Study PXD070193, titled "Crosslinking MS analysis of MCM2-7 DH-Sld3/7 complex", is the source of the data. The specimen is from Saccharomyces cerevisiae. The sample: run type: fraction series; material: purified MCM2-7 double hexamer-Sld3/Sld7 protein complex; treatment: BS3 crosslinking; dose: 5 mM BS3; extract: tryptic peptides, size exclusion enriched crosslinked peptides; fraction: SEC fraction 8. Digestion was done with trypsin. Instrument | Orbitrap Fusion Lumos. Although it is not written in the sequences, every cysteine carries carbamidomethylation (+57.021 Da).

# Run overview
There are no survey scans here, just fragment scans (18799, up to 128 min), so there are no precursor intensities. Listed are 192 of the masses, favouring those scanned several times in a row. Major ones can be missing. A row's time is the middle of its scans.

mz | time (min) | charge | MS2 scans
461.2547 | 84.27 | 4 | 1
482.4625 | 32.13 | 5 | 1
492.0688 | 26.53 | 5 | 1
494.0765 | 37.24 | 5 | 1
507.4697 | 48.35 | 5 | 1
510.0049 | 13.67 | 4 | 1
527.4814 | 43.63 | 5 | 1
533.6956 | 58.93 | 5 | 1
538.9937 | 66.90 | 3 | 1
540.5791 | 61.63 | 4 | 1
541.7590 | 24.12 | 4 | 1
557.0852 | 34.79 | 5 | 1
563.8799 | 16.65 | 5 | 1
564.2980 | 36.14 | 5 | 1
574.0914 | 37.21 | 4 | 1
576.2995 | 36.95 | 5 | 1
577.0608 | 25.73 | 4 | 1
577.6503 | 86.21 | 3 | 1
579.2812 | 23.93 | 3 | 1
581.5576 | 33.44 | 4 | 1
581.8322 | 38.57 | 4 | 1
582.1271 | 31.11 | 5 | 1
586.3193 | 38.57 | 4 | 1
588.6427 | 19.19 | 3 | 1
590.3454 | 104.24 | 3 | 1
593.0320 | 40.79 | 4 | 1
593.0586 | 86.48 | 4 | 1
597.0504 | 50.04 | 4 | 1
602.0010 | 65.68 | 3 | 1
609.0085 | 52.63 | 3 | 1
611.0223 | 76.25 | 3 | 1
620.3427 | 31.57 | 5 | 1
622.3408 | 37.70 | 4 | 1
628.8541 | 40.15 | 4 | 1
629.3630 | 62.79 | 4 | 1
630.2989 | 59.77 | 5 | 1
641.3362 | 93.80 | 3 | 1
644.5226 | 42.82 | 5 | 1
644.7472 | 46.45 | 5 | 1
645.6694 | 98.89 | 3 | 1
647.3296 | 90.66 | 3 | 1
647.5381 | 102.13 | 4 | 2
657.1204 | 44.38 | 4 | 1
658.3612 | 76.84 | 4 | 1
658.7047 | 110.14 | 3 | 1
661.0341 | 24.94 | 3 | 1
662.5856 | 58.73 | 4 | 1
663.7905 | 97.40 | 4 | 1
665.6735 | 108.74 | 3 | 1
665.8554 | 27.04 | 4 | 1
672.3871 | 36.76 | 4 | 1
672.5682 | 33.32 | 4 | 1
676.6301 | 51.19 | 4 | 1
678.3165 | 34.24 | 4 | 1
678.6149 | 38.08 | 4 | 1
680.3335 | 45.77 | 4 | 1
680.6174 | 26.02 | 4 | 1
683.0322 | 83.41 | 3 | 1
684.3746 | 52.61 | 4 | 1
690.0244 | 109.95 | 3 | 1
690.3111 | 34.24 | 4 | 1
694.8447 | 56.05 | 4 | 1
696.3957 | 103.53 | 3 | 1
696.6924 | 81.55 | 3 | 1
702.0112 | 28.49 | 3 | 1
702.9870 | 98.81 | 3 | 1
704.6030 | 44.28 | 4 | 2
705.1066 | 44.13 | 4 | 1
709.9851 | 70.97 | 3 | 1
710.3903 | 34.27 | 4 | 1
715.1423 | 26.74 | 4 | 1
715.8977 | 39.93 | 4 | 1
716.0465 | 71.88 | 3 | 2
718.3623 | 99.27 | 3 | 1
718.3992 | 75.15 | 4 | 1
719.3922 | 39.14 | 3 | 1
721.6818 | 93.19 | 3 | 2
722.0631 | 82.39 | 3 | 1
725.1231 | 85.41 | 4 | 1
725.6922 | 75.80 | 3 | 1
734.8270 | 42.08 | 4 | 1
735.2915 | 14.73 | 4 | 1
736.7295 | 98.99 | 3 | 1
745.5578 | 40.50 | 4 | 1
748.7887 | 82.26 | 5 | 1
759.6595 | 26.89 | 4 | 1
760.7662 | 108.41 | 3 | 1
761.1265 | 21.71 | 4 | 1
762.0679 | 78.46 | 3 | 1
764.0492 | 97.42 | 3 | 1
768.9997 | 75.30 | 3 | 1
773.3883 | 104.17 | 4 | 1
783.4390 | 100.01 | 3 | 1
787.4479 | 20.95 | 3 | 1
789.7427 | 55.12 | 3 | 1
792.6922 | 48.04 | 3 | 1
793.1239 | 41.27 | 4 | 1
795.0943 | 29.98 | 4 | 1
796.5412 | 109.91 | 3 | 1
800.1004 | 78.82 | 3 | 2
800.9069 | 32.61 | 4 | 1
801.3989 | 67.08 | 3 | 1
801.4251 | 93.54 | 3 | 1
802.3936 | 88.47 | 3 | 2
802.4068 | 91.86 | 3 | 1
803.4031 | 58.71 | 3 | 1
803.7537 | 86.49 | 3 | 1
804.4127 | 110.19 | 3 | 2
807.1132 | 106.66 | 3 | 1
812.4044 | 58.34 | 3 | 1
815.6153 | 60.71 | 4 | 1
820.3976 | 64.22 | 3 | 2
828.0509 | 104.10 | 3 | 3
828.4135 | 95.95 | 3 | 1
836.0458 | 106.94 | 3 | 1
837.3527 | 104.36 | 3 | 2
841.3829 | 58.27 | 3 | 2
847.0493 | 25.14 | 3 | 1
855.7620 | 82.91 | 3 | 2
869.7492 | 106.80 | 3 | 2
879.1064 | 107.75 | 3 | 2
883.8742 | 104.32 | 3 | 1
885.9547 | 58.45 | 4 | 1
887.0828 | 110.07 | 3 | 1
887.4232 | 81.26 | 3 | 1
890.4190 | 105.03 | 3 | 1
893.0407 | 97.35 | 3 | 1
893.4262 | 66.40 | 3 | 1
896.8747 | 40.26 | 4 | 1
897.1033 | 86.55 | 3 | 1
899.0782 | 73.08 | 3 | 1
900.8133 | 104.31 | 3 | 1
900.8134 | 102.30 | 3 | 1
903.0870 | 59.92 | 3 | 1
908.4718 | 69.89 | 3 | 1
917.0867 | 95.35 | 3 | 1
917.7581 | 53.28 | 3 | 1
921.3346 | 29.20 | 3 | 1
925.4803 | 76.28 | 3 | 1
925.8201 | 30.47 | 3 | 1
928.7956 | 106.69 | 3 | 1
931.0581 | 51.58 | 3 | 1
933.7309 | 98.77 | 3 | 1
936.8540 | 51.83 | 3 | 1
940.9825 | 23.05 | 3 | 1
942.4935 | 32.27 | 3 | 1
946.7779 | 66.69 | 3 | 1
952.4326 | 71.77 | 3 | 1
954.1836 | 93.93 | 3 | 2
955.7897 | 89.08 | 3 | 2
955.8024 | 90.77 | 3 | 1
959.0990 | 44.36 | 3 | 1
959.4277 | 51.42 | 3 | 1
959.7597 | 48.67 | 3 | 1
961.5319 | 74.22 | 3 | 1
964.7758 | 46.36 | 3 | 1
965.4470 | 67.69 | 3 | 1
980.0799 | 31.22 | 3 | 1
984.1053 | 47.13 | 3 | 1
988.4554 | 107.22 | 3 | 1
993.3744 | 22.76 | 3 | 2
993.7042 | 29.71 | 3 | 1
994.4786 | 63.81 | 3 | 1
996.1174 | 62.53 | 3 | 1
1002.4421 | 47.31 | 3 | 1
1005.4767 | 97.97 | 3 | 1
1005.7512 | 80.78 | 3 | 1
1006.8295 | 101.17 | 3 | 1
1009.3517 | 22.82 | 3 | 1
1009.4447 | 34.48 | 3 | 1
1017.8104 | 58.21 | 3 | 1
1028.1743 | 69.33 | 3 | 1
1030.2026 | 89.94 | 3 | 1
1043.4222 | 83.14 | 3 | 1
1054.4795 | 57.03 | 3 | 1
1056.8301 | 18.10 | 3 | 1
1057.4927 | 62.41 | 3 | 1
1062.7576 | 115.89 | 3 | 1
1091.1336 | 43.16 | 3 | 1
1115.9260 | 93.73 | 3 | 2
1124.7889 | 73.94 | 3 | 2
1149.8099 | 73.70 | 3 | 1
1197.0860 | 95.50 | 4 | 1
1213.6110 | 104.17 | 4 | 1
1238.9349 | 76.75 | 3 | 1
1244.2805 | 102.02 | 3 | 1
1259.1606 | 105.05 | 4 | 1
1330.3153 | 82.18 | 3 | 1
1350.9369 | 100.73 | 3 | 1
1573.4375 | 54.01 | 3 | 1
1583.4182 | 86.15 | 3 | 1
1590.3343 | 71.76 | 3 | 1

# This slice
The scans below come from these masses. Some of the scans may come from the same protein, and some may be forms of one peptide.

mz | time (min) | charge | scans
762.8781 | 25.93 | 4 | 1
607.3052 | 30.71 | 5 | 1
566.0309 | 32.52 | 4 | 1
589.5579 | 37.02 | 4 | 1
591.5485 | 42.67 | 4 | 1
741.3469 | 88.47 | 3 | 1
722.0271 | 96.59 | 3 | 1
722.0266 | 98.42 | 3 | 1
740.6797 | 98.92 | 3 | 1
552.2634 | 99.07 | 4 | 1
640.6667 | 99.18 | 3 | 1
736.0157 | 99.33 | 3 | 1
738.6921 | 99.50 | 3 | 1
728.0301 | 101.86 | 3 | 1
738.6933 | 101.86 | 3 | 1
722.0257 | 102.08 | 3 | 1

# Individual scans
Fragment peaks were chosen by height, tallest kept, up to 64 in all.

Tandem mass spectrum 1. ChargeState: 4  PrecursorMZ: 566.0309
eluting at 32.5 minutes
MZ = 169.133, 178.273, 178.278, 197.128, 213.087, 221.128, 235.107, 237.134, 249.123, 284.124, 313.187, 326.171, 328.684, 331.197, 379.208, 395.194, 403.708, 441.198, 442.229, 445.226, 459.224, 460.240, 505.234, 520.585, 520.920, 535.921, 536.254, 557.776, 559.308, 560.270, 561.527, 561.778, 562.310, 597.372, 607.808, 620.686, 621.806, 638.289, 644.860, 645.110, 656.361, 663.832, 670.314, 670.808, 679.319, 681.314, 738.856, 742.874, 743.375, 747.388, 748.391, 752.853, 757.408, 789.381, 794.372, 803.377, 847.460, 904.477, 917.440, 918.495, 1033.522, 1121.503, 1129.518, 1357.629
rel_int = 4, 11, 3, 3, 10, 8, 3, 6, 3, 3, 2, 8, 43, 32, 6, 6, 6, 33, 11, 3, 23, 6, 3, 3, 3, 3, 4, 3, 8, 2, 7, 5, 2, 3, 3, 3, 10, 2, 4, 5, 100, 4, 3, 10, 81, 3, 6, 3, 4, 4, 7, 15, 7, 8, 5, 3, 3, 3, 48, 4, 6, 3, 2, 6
Proposed peptide: VHMHNK(ac)QPDLDFTPVEPSK - 99%
Identified fragments:
int(PV-CO) 169.133
int(PV) 197.128
int(PD) 213.087
int(FT-CO) 221.128
b2 237.134
int(FT) 249.123
y3-H2O 313.187
int(PDL) 326.171
y6^2 328.684
y3 331.197
y7^2 379.208
b6^2 395.194
int(PDLD) 441.198
y4-H2O 442.229
b7^2 459.224
y4 460.240
b4 505.234
b13^3 535.921
b13^3 isotope 536.254
y5 559.308
parent-H2O^4 561.527
parent-NH3^4 561.778
b10^2 621.806
y6 656.361
y12-H2O^2 663.832
b11-H2O^2 670.314
b11-NH3^2 670.808
b11^2 679.319
b12^2 752.853
y7 757.408
b6 789.381
b13-H2O^2 794.372
b13^2 803.377
y8 904.477
b7 917.440
b9 1129.518
b11 1357.629

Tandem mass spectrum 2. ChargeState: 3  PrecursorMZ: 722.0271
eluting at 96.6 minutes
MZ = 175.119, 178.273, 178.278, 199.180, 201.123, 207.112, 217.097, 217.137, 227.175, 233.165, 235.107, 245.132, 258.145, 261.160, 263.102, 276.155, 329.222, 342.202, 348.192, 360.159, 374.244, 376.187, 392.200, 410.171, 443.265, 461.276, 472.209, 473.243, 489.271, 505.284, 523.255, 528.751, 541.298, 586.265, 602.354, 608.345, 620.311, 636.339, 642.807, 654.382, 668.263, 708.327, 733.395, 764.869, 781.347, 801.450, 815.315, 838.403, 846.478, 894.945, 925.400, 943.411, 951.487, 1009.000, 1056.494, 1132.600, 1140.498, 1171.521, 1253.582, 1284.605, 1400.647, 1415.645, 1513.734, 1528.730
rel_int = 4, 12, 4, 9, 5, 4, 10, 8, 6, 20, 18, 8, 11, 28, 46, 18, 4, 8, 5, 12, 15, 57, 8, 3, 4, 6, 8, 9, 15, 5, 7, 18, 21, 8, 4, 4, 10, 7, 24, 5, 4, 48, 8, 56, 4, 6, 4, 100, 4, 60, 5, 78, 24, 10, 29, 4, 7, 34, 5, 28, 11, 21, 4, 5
Proposed peptide: FDILFLMLDIPSRDD(-h2o)DEK - 25% or FDILFLMLDIPSRD(-h2o)DDEK - 25% or FDILFLMLDIPSRDDD(-h2o)EK - 25% or FDILFLMLDIPS(-h2o)RDDDEK - 15%
Identified fragments for the first candidate:
int(IL-CO) 199.180
int(LM-CO) 217.137
int(IL) 227.175
int(LF-CO) 233.165
a2 235.107
int(LM) 245.132
y2-H2O 258.145
int(LF) 261.160
b2 263.102
y2 276.155
int(DIL) 342.202
a3 348.192
int(MLD) 360.159
int(ILF) 374.244
b3 376.187
int(FLM) 392.200
a4 461.276
y8^2 472.209
int(LMLD) 473.243
b4 489.271
int(LFLM) 505.284
y9^2 528.751
y10^2 586.265
a5 608.345
b5 636.339
y11^2 642.807
int(PSRDD(-h2o)D) 668.263
y12^2 708.327
y13^2 764.869
y14^2 838.403
y15^2 894.945
y8-H2O 925.400
y8 943.411
y16^2 951.487
y17^2 1009.000
y9 1056.494
y10 1171.521
y11 1284.605
y12 1415.645
y13 1528.730

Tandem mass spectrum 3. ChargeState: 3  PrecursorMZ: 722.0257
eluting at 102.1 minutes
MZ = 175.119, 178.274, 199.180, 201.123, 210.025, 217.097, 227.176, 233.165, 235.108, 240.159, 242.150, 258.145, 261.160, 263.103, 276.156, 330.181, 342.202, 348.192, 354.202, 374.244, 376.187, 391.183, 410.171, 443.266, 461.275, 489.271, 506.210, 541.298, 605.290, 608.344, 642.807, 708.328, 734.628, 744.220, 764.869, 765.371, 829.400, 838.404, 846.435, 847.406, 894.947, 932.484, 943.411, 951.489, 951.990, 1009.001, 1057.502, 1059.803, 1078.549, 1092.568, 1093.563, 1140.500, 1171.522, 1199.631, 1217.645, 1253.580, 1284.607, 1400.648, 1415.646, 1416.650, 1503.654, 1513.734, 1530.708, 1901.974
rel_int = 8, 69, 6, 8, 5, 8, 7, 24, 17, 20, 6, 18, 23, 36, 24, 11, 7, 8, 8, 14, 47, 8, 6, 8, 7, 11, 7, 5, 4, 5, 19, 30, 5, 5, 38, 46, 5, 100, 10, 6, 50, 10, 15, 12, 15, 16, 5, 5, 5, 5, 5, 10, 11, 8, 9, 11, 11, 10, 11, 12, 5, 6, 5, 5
Proposed peptide: FDILFLMLDIPSRD(-h2o)DDEK - 45% or FDILFLMLDIPS(-h2o)RDDDEK - 30%
Identified fragments for the first candidate:
int(IL-CO) 199.180
int(IL) 227.176
int(LF-CO) 233.165
a2 235.108
y2-H2O 258.145
int(LF) 261.160
b2 263.103
y2 276.156
int(DIL) 342.202
a3 348.192
int(ILF) 374.244
b3 376.187
y3 391.183
a4 461.275
b4 489.271
y4 506.210
y11^2 642.807
y12^2 708.328
y13^2 764.869
y13^2 isotope 765.371
y14-H2O^2 829.400
y14^2 838.404
y15^2 894.947
y8 943.411
y16^2 951.489
y16^2 isotope 951.990
y17^2 1009.001
y10 1171.522
y11 1284.607
y12 1415.646
y12 isotope 1416.650
y16 1901.974

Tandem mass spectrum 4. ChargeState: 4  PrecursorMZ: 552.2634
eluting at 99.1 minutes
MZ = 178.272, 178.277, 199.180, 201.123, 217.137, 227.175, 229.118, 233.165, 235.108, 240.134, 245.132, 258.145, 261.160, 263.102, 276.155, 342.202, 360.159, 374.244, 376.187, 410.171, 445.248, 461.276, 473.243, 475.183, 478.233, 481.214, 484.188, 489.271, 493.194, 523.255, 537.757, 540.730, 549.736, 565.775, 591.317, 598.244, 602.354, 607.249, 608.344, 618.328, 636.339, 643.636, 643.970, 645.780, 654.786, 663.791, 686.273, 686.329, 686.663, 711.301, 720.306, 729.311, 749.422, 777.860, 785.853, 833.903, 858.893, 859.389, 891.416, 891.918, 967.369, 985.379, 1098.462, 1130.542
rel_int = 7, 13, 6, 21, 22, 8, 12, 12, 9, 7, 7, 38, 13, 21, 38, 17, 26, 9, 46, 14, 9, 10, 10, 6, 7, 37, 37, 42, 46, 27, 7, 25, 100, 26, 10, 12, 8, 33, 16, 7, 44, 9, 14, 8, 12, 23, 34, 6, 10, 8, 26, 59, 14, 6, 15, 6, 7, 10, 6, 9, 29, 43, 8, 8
Proposed peptide: FDILFLMLDIPSRDDDEK with an aluminium ion in place of three protons (+23.958 Da) (unlocalised) - 90%
Identified fragments:
int(IL-CO) 199.180
int(DI-CO) 201.123
int(LM-CO) 217.137
int(IL) 227.175
int(DI) 229.118
int(LF-CO) 233.165
a2 235.108
int(LM) 245.132
y2-H2O 258.145
int(LF) 261.160
b2 263.102
y2 276.155
int(DIL) 342.202
int(MLD) 360.159
int(ILF) 374.244
b3 376.187
a4 461.276
int(LMLD) 473.243
y8-H2O^2 484.188
b4 489.271
y8^2 493.194
y9-H2O^2 540.730
y9^2 549.736
y10-H2O^2 598.244
y10^2 607.249
a5 608.344
b5-H2O 618.328
b5 636.339
y11-H2O^2 654.786
y11^2 663.791
y12-H2O^2 720.306
y12^2 729.311
b6 749.422
y13^2 785.853
y14^2 859.389
y8-H2O 967.369
y8 985.379
y9 1098.462

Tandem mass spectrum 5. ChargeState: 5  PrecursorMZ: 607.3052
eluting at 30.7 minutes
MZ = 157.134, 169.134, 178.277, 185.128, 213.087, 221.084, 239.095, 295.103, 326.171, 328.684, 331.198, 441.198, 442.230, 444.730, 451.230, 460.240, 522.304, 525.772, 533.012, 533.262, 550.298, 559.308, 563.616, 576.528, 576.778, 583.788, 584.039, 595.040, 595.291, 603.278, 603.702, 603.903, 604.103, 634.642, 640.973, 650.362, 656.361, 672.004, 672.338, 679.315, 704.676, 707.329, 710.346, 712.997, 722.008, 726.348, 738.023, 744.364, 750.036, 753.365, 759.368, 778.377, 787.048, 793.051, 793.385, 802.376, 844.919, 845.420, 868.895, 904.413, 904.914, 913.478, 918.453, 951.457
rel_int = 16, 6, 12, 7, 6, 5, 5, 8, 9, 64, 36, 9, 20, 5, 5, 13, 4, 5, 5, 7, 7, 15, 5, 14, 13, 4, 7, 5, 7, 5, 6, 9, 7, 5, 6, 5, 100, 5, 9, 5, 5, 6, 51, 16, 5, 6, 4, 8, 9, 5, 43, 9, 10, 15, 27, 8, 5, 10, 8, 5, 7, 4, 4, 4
Relative to scan 1, the neutral mass is about 771.40 Da heavier. Recurring here: that scan's y3, y4, y5, y6 and y6^2. Moved by the same mass, divided by the ion's charge: that scan's b7^2 to 844.919 (b14^2 here), b13^3 to 793.051 (b20^3 here).
Proposed peptide: LAEHVTYVHMHNKQPDLDFTPVEPSK - 99%
Identified fragments:
a2 157.134
b2 185.128
int(PD) 213.087
int(PDL) 326.171
y6^2 328.684
y3 331.198
int(PDLD) 441.198
y4-H2O 442.230
b4 451.230
y4 460.240
a5 522.304
b9^2 525.772
b5 550.298
y5 559.308
b14^3 563.616
parent-H2O^5 603.702
parent-NH3^5 603.903
parent-NH3^5 isotope 604.103
y6 656.361
b17^3 672.004
b17^3 isotope 672.338
b18^3 710.346
b19^3 759.368
b20^3 793.051
b20^3 isotope 793.385
b14^2 844.919
b14^2 isotope 845.420
b8 913.478

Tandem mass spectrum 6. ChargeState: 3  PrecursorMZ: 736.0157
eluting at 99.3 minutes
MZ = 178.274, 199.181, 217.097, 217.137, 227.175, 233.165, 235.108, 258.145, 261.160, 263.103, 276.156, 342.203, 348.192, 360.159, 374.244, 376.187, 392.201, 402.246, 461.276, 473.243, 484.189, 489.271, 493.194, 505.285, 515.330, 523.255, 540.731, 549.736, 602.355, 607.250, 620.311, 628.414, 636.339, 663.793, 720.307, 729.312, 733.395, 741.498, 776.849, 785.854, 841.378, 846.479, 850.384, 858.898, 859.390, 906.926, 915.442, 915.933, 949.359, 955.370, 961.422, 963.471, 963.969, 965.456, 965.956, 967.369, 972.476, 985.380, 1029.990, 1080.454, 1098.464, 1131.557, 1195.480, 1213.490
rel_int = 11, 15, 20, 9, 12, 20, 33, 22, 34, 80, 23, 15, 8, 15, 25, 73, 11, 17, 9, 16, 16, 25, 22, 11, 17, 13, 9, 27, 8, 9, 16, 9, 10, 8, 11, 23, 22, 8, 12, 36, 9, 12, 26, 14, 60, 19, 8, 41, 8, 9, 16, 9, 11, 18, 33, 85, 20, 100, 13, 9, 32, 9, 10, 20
The same neutral mass as scan 4, in a different charge state and at about the same time. The peaks in common include scan 4's y8^2, y9, y9^2, y10^2, y11^2, y12^2, y13^2 and y14^2.
Proposed peptide: FDILFLMLDIPSRDDDEK with an aluminium ion in place of three protons (+23.958 Da) (unlocalised) - 90%
Identified fragments:
int(IL-CO) 199.181
int(IL) 227.175
int(LF-CO) 233.165
a2 235.108
y2-H2O 258.145
int(LF) 261.160
b2 263.103
y2 276.156
int(DIL) 342.203
a3 348.192
int(MLD) 360.159
int(ILF) 374.244
b3 376.187
int(FLM) 392.201
a4 461.276
int(LMLD) 473.243
y8-H2O^2 484.189
b4 489.271
y8^2 493.194
int(LFLM) 505.285
y9-H2O^2 540.731
y9^2 549.736
y10^2 607.250
b5 636.339
y11^2 663.793
y12-H2O^2 720.307
y12^2 729.312
y13-H2O^2 776.849
y13^2 785.854
y14-H2O^2 850.384
y14^2 859.390
y15-H2O^2 906.926
y15^2 915.933
y16-H2O^2 963.471
y16-H2O^2 isotope 963.969
y8-H2O 967.369
y16^2 972.476
y8 985.380
y17^2 1029.990
y9-H2O 1080.454
y9 1098.464
y10-H2O 1195.480
y10 1213.490

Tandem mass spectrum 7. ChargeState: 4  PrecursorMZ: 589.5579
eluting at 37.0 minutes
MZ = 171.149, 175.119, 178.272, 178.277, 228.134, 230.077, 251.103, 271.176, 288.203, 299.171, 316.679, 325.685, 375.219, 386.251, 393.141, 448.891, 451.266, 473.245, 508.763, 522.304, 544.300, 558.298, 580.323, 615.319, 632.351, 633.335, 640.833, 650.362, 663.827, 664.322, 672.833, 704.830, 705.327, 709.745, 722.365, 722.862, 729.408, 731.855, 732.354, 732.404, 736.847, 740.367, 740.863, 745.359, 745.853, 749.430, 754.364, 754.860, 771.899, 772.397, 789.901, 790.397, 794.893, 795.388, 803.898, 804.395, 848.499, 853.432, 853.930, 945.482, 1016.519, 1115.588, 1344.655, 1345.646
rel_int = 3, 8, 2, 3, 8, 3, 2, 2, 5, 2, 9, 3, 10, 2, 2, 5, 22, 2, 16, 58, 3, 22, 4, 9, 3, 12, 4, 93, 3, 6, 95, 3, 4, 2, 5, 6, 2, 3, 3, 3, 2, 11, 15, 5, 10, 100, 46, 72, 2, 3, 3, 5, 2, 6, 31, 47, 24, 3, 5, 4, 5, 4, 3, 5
Proposed peptide: TKRPVM(ox)SEAVNDYVVQAYIR - 99%
Identified fragments:
y1 175.119
int(VQ) 228.134
int(ND) 230.077
y2-NH3 271.176
y2 288.203
int(VQA) 299.171
y5^2 325.685
y6^2 375.219
b3 386.251
int(NDY) 393.141
b12^3 448.891
y3 451.266
b8^2 473.245
b9^2 508.763
y4 522.304
b10^2 558.298
b11^2 615.319
y5-NH3 633.335
y5 650.362
b12-H2O^2 663.827
b12-NH3^2 664.322
b12^2 672.833
b6 729.408
y6-NH3 732.404
b13-H2O^2 745.359
b13-NH3^2 745.853
y6 749.430
b13^2 754.364
b13^2 isotope 754.860
b14-H2O^2 794.893
b14-NH3^2 795.388
b14^2 803.898
b14^2 isotope 804.395
y7 848.499
b15^2 853.432
b15^2 isotope 853.930
b8 945.482
b9 1016.519
b10 1115.588
b12 1344.655

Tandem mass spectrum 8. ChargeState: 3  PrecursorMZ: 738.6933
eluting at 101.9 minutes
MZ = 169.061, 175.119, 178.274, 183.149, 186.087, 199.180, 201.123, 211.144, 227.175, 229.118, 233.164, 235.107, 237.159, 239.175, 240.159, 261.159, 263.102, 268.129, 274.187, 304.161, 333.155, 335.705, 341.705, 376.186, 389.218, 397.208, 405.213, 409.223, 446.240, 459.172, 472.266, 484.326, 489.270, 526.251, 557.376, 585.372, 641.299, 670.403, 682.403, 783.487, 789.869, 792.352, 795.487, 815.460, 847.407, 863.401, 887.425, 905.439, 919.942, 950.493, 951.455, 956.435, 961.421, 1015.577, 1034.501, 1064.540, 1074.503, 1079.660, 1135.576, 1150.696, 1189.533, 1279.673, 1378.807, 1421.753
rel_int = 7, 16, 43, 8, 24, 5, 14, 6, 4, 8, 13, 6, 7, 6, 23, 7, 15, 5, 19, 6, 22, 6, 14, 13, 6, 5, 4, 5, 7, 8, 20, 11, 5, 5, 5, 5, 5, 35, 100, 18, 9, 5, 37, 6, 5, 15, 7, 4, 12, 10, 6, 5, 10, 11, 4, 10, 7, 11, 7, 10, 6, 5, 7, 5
Proposed peptide: FDILFLM(diox)LDIPSRDDDEK - 40%
Identified fragments:
a2 235.107
b2 263.102
b3 376.186
b4 489.270
y13^2 789.869
y14^2 863.401
y15^2 919.942
y8 961.421
y9 1074.503
y10 1189.533

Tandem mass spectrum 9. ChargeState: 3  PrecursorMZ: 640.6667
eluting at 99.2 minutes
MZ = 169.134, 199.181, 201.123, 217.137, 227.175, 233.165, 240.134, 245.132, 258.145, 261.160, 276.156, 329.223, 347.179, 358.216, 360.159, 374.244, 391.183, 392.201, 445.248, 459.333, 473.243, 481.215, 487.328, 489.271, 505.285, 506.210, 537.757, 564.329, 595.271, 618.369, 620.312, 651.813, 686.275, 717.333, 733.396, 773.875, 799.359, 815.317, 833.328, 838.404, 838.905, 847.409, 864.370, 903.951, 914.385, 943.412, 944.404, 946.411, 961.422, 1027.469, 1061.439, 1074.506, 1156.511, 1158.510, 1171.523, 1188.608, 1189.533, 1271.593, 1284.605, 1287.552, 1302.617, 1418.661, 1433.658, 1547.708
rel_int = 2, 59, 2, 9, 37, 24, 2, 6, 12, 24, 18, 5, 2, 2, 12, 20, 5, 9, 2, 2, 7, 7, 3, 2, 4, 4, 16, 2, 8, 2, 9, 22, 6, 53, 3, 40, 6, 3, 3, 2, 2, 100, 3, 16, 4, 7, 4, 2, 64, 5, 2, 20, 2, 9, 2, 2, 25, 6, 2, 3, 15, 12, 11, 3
Proposed peptide: ILFLMLDIPSRDDDEK - 99%
Identified fragments:
a2 199.181
int(LM-CO) 217.137
b2 227.175
int(LF-CO) 233.165
int(LM) 245.132
y2-H2O 258.145
int(LF) 261.160
y2 276.156
int(LML) 358.216
int(MLD) 360.159
b3 374.244
y3 391.183
int(FLM) 392.201
a4 459.333
int(LMLD) 473.243
y8^2 481.215
b4 487.328
int(LFLM) 505.285
y4 506.210
y9^2 537.757
y10^2 595.271
b5 618.369
y11^2 651.813
int(PSRDDD) 686.275
y12^2 717.333
y13^2 773.875
y14-H2O^2 838.404
y14-H2O^2 isotope 838.905
y14^2 847.409
y7 864.370
y15^2 903.951
y8-H2O 943.412
y8-NH3 944.404
y8 961.422
y9 1074.506
y10-H2O 1171.523
y10 1189.533
y11-H2O 1284.605
y11 1302.617
y12 1433.658

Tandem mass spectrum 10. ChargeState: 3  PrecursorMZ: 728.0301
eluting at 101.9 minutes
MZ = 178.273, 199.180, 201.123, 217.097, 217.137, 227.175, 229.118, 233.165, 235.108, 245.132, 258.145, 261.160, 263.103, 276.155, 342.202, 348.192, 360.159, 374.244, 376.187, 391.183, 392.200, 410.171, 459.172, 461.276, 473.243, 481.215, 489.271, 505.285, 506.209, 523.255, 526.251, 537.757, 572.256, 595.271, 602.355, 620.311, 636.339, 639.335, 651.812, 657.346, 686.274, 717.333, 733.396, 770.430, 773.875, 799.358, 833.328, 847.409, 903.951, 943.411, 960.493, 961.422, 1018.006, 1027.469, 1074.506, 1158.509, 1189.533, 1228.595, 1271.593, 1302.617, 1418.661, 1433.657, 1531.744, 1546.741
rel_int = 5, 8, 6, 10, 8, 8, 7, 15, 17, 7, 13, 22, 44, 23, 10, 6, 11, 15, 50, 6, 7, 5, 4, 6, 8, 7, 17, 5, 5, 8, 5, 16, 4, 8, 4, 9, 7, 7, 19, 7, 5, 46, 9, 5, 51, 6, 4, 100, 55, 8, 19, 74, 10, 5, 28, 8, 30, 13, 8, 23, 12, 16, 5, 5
Relative to scan 4, this peptide measures about 23.96 Da lighter. The peaks in common include scan 4's b2, b3, b4, b5 and y2. Moved by the same mass, divided by the ion's charge: scan 4's y8 to 961.422, y8^2 to 481.215, y9 to 1074.506, y9^2 to 537.757, y10^2 to 595.271.
Proposed peptide: FDILFLMLDIPSRDDDEK - 99%
Identified fragments:
int(IL-CO) 199.180
int(DI-CO) 201.123
int(LM-CO) 217.137
int(IL) 227.175
int(DI) 229.118
int(LF-CO) 233.165
a2 235.108
int(LM) 245.132
y2-H2O 258.145
int(LF) 261.160
b2 263.103
y2 276.155
int(DIL) 342.202
a3 348.192
int(MLD) 360.159
int(ILF) 374.244
b3 376.187
y3 391.183
int(FLM) 392.200
a4 461.276
int(LMLD) 473.243
y8^2 481.215
b4 489.271
int(LFLM) 505.285
y4 506.209
y9^2 537.757
y10^2 595.271
b5 636.339
y11^2 651.812
int(PSRDDD) 686.274
y12^2 717.333
y13^2 773.875
y14^2 847.409
y15^2 903.951
y8-H2O 943.411
y16^2 960.493
y8 961.422
y17^2 1018.006
y9 1074.506
y10 1189.533
y11 1302.617
y12 1433.657
y13 1546.741

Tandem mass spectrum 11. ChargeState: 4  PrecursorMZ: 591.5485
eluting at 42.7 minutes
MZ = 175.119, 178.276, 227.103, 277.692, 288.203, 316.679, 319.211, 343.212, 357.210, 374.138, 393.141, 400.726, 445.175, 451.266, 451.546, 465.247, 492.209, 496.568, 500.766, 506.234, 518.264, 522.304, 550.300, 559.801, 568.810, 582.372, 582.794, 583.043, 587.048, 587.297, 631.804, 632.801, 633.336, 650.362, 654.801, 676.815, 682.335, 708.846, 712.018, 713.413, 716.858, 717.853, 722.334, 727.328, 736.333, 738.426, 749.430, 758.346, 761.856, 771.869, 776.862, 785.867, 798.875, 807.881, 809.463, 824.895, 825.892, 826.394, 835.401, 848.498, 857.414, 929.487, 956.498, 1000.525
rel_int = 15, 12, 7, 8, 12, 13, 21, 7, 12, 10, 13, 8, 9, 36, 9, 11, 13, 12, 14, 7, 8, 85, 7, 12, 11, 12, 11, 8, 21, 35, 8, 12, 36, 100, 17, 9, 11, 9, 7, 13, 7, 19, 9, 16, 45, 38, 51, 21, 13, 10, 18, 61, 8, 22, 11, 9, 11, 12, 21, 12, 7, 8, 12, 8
Relative to scan 7, the neutral mass is about 7.96 Da heavier. The peaks in common include that scan's y1, y2, y3, y4, y5, y6 and y7. Shifted by that mass, divided by the ion's charge: scan 7's b12^2 to 676.815, b12^3 to 451.546, b13^2 to 758.346, b14^2 to 807.881, b15^2 to 857.414.
Proposed peptide: TKRPVMSEAVNDYVVQAYIR with an aluminium ion in place of three protons (+23.958 Da); the site is not settled - 90%
Identified fragments:
y1 175.119
y2 288.203
b6^2 357.210
b7^2 400.726
y3 451.266
b12^3 451.546
b8^2 465.247
b9^2 500.766
y4 522.304
b10^2 550.300
b5 582.372
parent-H2O^4 587.048
parent-NH3^4 587.297
y10^2 632.801
y5-NH3 633.336
y5 650.362
b12^2 676.815
y11^2 682.335
y12-H2O^2 708.846
y18^3 712.018
b6 713.413
y12^2 717.853
y6 749.430
b13^2 758.346
b14-H2O^2 798.875
b14^2 807.881
y14^2 825.892
y14^2 isotope 826.394
y7 848.498
b15^2 857.414
b8 929.487
b9 1000.525

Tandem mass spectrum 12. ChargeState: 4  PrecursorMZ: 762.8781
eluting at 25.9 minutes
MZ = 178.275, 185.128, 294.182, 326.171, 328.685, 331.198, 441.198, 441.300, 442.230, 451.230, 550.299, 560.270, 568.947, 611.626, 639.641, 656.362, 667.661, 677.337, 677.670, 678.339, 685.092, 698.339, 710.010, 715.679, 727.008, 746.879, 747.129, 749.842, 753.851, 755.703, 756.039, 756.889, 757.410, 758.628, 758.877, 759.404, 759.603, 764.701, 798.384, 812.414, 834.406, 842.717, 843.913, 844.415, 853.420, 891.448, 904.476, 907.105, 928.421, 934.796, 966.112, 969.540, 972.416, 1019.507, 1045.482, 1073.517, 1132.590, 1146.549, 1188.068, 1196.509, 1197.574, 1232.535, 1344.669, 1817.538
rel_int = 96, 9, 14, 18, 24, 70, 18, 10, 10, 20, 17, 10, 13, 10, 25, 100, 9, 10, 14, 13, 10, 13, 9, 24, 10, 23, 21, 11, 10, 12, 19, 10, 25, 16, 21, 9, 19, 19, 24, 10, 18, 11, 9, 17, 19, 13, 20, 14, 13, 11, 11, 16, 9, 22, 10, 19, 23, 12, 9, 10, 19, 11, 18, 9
Compared with scan 5, the neutral mass is about 15.99 Da heavier. The peaks in common include that scan's b2, b4, b5, y3, y6 and y6^2. Shifted by that mass, divided by the ion's charge: scan 5's b14^3 to 568.947, b17^3 to 677.337, b18^3 to 715.679, b19^3 to 764.701, b20^3 to 798.384.
Proposed peptide: LAEHVTYVHM(ox)HNKQPDLDFTPVEPSK - 90%
Identified fragments:
b2 185.128
int(PDL) 326.171
y6^2 328.685
y3 331.198
int(PDLD) 441.198
y4-H2O 442.230
b4 451.230
b5 550.299
b14^3 568.947
b16^3 639.641
y6 656.362
b17^3 677.337
b17^3 isotope 677.670
b18^3 715.679
parent-CH4SO^4 746.879
parent-CH4SO^4 isotope 747.129
y7 757.410
parent-NH3^4 758.628
parent-NH3^4 isotope 758.877
b19^3 764.701
b20^3 798.384
b14-H2O^2 843.913
b14-H2O^2 isotope 844.415
y8 904.476
y9 1019.507
y10 1132.590
b19^2 1146.549
b20-H2O^2 1188.068
b10 1197.574
y12 1344.669

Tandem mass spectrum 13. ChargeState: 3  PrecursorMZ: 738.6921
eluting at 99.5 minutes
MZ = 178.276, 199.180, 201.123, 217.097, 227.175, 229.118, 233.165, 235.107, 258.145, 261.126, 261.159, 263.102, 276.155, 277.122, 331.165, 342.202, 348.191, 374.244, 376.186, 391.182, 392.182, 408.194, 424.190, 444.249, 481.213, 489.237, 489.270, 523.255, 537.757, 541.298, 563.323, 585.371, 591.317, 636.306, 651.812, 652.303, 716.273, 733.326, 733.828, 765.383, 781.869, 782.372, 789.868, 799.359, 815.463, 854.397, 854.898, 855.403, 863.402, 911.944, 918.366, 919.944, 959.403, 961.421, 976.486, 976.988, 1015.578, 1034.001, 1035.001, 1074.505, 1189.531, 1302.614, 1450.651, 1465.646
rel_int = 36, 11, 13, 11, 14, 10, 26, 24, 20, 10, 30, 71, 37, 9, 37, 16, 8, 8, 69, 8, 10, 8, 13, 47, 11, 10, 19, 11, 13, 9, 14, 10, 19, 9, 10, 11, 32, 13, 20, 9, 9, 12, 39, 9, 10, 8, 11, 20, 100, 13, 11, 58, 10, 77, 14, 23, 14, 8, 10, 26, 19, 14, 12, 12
Relative to scan 10, this peptide measures about 31.99 Da heavier. The peaks in common include that scan's y3, y8, y8^2, y9, y9^2, y10, y11 and y11^2. Shifted by that mass, divided by the ion's charge: scan 10's y12 to 1465.646, y12^2 to 733.326, y13^2 to 789.868, y14^2 to 863.402, y15^2 to 919.944.
Proposed peptide: FDILFLM(diox)LDIPSRDDDEK - 90%
Identified fragments:
int(IL-CO) 199.180
int(DI-CO) 201.123
int(IL) 227.175
int(DI) 229.118
int(LF-CO) 233.165
a2 235.107
y2-H2O 258.145
int(LF) 261.159
b2 263.102
y2 276.155
int(LM(diox)) 277.122
int(DIL) 342.202
a3 348.191
int(ILF) 374.244
b3 376.186
y3 391.182
int(FLM(diox)) 424.190
y8^2 481.213
b4 489.270
y9^2 537.757
y11^2 651.812
y12^2 733.326
y12^2 isotope 733.828
y13^2 789.868
y14-H2O^2 854.397
y14-NH3^2 854.898
y14-NH3^2 isotope 855.403
y14^2 863.402
y15^2 919.944
y8 961.421
y16^2 976.486
y16^2 isotope 976.988
y17^2 1034.001
y9 1074.505
y10 1189.531
y11 1302.614
y12 1465.646

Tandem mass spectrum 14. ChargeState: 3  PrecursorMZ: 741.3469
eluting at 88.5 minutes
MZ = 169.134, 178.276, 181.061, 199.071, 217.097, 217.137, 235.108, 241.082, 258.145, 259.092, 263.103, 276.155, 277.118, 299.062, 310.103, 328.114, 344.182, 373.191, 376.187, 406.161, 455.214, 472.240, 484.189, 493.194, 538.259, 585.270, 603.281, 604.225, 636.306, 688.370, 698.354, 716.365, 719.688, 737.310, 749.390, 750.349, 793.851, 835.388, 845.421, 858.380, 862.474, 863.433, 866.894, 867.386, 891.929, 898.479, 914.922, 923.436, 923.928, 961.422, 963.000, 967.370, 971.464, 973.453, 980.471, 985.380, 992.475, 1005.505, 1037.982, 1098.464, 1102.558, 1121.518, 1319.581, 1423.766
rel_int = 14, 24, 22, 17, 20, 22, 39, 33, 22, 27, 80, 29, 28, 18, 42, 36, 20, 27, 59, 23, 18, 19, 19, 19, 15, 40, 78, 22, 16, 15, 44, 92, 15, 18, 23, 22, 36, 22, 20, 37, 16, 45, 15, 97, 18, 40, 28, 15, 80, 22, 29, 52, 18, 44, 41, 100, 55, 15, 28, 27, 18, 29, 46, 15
Compared with scan 6, this peptide measures about 15.99 Da heavier. The peaks in common include scan 6's b2, b3, y2, y8, y8^2 and y9. Shifted by that mass, divided by the ion's charge: that scan's y12^2 to 737.310, y13^2 to 793.851, y14^2 to 867.386, y15^2 to 923.928, y16^2 to 980.471.
Proposed peptide: FDILFLM(ox)LDIPSRDDDEK with an aluminium ion in place of three protons (+23.958 Da) (unlocalised) - 90%
Identified fragments:
a2 235.108
y2-H2O 258.145
b2 263.103
y2 276.155
b3 376.187
y8-H2O^2 484.189
y8^2 493.194
y12^2 737.310
y13^2 793.851
y14-CH4SO^2 835.388
y14-H2O^2 858.380
y14^2 867.386
y15-CH4SO^2 891.929
y15-H2O^2 914.922
y15^2 923.928
y8-H2O 967.370
y16-H2O^2 971.464
y16^2 980.471
y8 985.380
y17^2 1037.982
y9 1098.464

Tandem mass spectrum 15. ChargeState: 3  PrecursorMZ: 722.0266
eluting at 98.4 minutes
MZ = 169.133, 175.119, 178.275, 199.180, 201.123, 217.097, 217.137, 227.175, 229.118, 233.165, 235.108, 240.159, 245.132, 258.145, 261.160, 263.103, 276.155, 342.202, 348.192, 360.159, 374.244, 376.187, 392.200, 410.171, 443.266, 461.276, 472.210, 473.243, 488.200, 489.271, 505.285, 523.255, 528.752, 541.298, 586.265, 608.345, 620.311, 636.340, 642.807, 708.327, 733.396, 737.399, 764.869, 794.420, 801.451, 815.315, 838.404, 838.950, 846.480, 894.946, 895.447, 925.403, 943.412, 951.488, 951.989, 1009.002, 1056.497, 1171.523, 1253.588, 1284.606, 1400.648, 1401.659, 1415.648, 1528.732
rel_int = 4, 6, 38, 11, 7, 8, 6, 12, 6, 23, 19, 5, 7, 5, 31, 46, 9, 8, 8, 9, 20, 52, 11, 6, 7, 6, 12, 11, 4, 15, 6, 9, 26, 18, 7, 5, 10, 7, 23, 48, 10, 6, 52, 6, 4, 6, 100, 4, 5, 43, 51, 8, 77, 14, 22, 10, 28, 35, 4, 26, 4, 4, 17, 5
Proposed peptide: FDILFLMLDIPSRDD(-h2o)DEK - 30% or FDILFLMLDIPSRDDD(-h2o)EK - 30% or FDILFLMLDIPSRD(-h2o)DDEK - 20% or FDILFLMLDIPS(-h2o)RDDDEK - 10%
Identified fragments for the first candidate:
int(IL-CO) 199.180
int(DI-CO) 201.123
int(LM-CO) 217.137
int(IL) 227.175
int(DI) 229.118
int(LF-CO) 233.165
a2 235.108
int(LM) 245.132
y2-H2O 258.145
int(LF) 261.160
b2 263.103
y2 276.155
int(DIL) 342.202
a3 348.192
int(MLD) 360.159
int(ILF) 374.244
b3 376.187
int(FLM) 392.200
a4 461.276
y8^2 472.210
int(LMLD) 473.243
y4 488.200
b4 489.271
int(LFLM) 505.285
y9^2 528.752
y10^2 586.265
a5 608.345
b5 636.340
y11^2 642.807
y12^2 708.327
y13^2 764.869
y14^2 838.404
y15^2 894.946
y15^2 isotope 895.447
y8-H2O 925.403
y8 943.412
y16^2 951.488
y16^2 isotope 951.989
y17^2 1009.002
y9 1056.497
y10 1171.523
y11 1284.606
y12 1415.648
y13 1528.732

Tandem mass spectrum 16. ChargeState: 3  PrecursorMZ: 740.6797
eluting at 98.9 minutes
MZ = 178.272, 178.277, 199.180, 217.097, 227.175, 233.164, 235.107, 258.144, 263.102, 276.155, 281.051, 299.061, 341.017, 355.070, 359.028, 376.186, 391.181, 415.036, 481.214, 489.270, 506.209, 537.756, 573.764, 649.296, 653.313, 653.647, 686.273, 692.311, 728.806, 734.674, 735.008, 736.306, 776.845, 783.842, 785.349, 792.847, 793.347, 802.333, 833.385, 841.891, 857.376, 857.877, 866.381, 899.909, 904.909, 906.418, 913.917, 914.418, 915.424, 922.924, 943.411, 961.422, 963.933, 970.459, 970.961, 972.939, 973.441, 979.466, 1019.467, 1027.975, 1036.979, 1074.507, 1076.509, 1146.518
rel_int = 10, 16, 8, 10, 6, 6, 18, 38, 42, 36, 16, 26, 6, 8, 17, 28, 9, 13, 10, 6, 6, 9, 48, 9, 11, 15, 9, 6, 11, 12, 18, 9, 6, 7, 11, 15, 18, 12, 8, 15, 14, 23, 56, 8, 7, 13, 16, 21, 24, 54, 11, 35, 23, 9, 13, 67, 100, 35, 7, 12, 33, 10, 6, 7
Relative to scan 10, the neutral mass is about 37.95 Da heavier. Shared peaks include scan 10's b4, y2, y3, y4, y8, y8^2, y9 and y9^2. Moved by the same mass, divided by the ion's charge: that scan's y12^2 to 736.306, y13^2 to 792.847, y14^2 to 866.381, y15^2 to 922.924, y16^2 to 979.466.
Proposed peptide: FDILFLMLDIPSRDDDEK with a calcium ion in place of two protons (+37.947 Da) (unlocalised) - 90%
Identified fragments:
int(IL-CO) 199.180
int(IL) 227.175
a2 235.107
y2-H2O 258.144
b2 263.102
y2 276.155
b3 376.186
y3 391.181
y8^2 481.214
b4 489.270
y4 506.209
y9^2 537.756
y16^3 653.313
y16^3 isotope 653.647
int(PSRDDD) 686.273
parent-H2O^3 734.674
parent-NH3^3 735.008
y12^2 736.306
y13-H2O^2 783.842
y13^2 792.847
y13^2 isotope 793.347
y14-H2O^2 857.376
y14-H2O^2 isotope 857.877
y14^2 866.381
b15-H2O^2 906.418
y15-H2O^2 913.917
y15-NH3^2 914.418
b15^2 915.424
y15^2 922.924
y8-H2O 943.411
y8 961.422
b16-H2O^2 963.933
y16-H2O^2 970.459
y16-NH3^2 970.961
b16^2 972.939
b16^2 isotope 973.441
y16^2 979.466
y17-H2O^2 1027.975
y17^2 1036.979
y9 1074.507
b9 1146.518

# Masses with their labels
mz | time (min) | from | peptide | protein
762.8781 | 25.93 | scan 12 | LAEHVTYVHM(ox)HNKQPDLDFTPVEPSK | MCM7
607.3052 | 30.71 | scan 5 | LAEHVTYVHMHNKQPDLDFTPVEPSK | MCM7
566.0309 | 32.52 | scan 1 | VHMHNK(ac)QPDLDFTPVEPSK | MCM7
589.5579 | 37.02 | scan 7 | TKRPVM(ox)SEAVNDYVVQAYIR | MCM7
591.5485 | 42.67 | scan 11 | TKRPVMSEAVNDYVVQAYIR with an aluminium ion in place of three protons (+23.958 Da); the site is not settled | MCM7
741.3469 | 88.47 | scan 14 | FDILFLM(ox)LDIPSRDDDEK and an aluminium ion in place of three protons (+23.958 Da), position not fixed by the fragments | MCM7
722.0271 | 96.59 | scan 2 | FDILFLMLDIPSRDD(-h2o)DEK (site uncertain) | MCM7
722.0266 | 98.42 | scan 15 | FDILFLMLDIPSRDD(-h2o)DEK (site uncertain) | MCM7
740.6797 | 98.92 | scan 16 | FDILFLMLDIPSRDDDEK with a calcium ion in place of two protons (+37.947 Da) (unlocalised) | MCM7
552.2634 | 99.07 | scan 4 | FDILFLMLDIPSRDDDEK + an aluminium ion in place of three protons (+23.958 Da) (site open) | MCM7
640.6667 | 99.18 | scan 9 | ILFLMLDIPSRDDDEK | MCM7
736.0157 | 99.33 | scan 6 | FDILFLMLDIPSRDDDEK and an aluminium ion in place of three protons (+23.958 Da), position not fixed by the fragments | MCM7
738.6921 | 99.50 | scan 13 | FDILFLM(diox)LDIPSRDDDEK | MCM7
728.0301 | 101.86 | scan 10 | FDILFLMLDIPSRDDDEK | MCM7
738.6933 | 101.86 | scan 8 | FDILFLM(diox)LDIPSRDDDEK (only a guess) | MCM7, if the peptide is right
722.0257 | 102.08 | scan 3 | FDILFLMLDIPSRD(-h2o)DDEK (only a guess) | MCM7, if the peptide is right

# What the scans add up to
- Scans 1, 2, 4, 5, 6, 7, 9, 10, 11, 12, 13, 14, 15 and 16: 5 peptides of DNA replication licensing factor MCM7 (MCM7, P38132). These scans cover residues 594-637 and 647-666 of its 845 residues. Scans 3 and 8 may belong here too.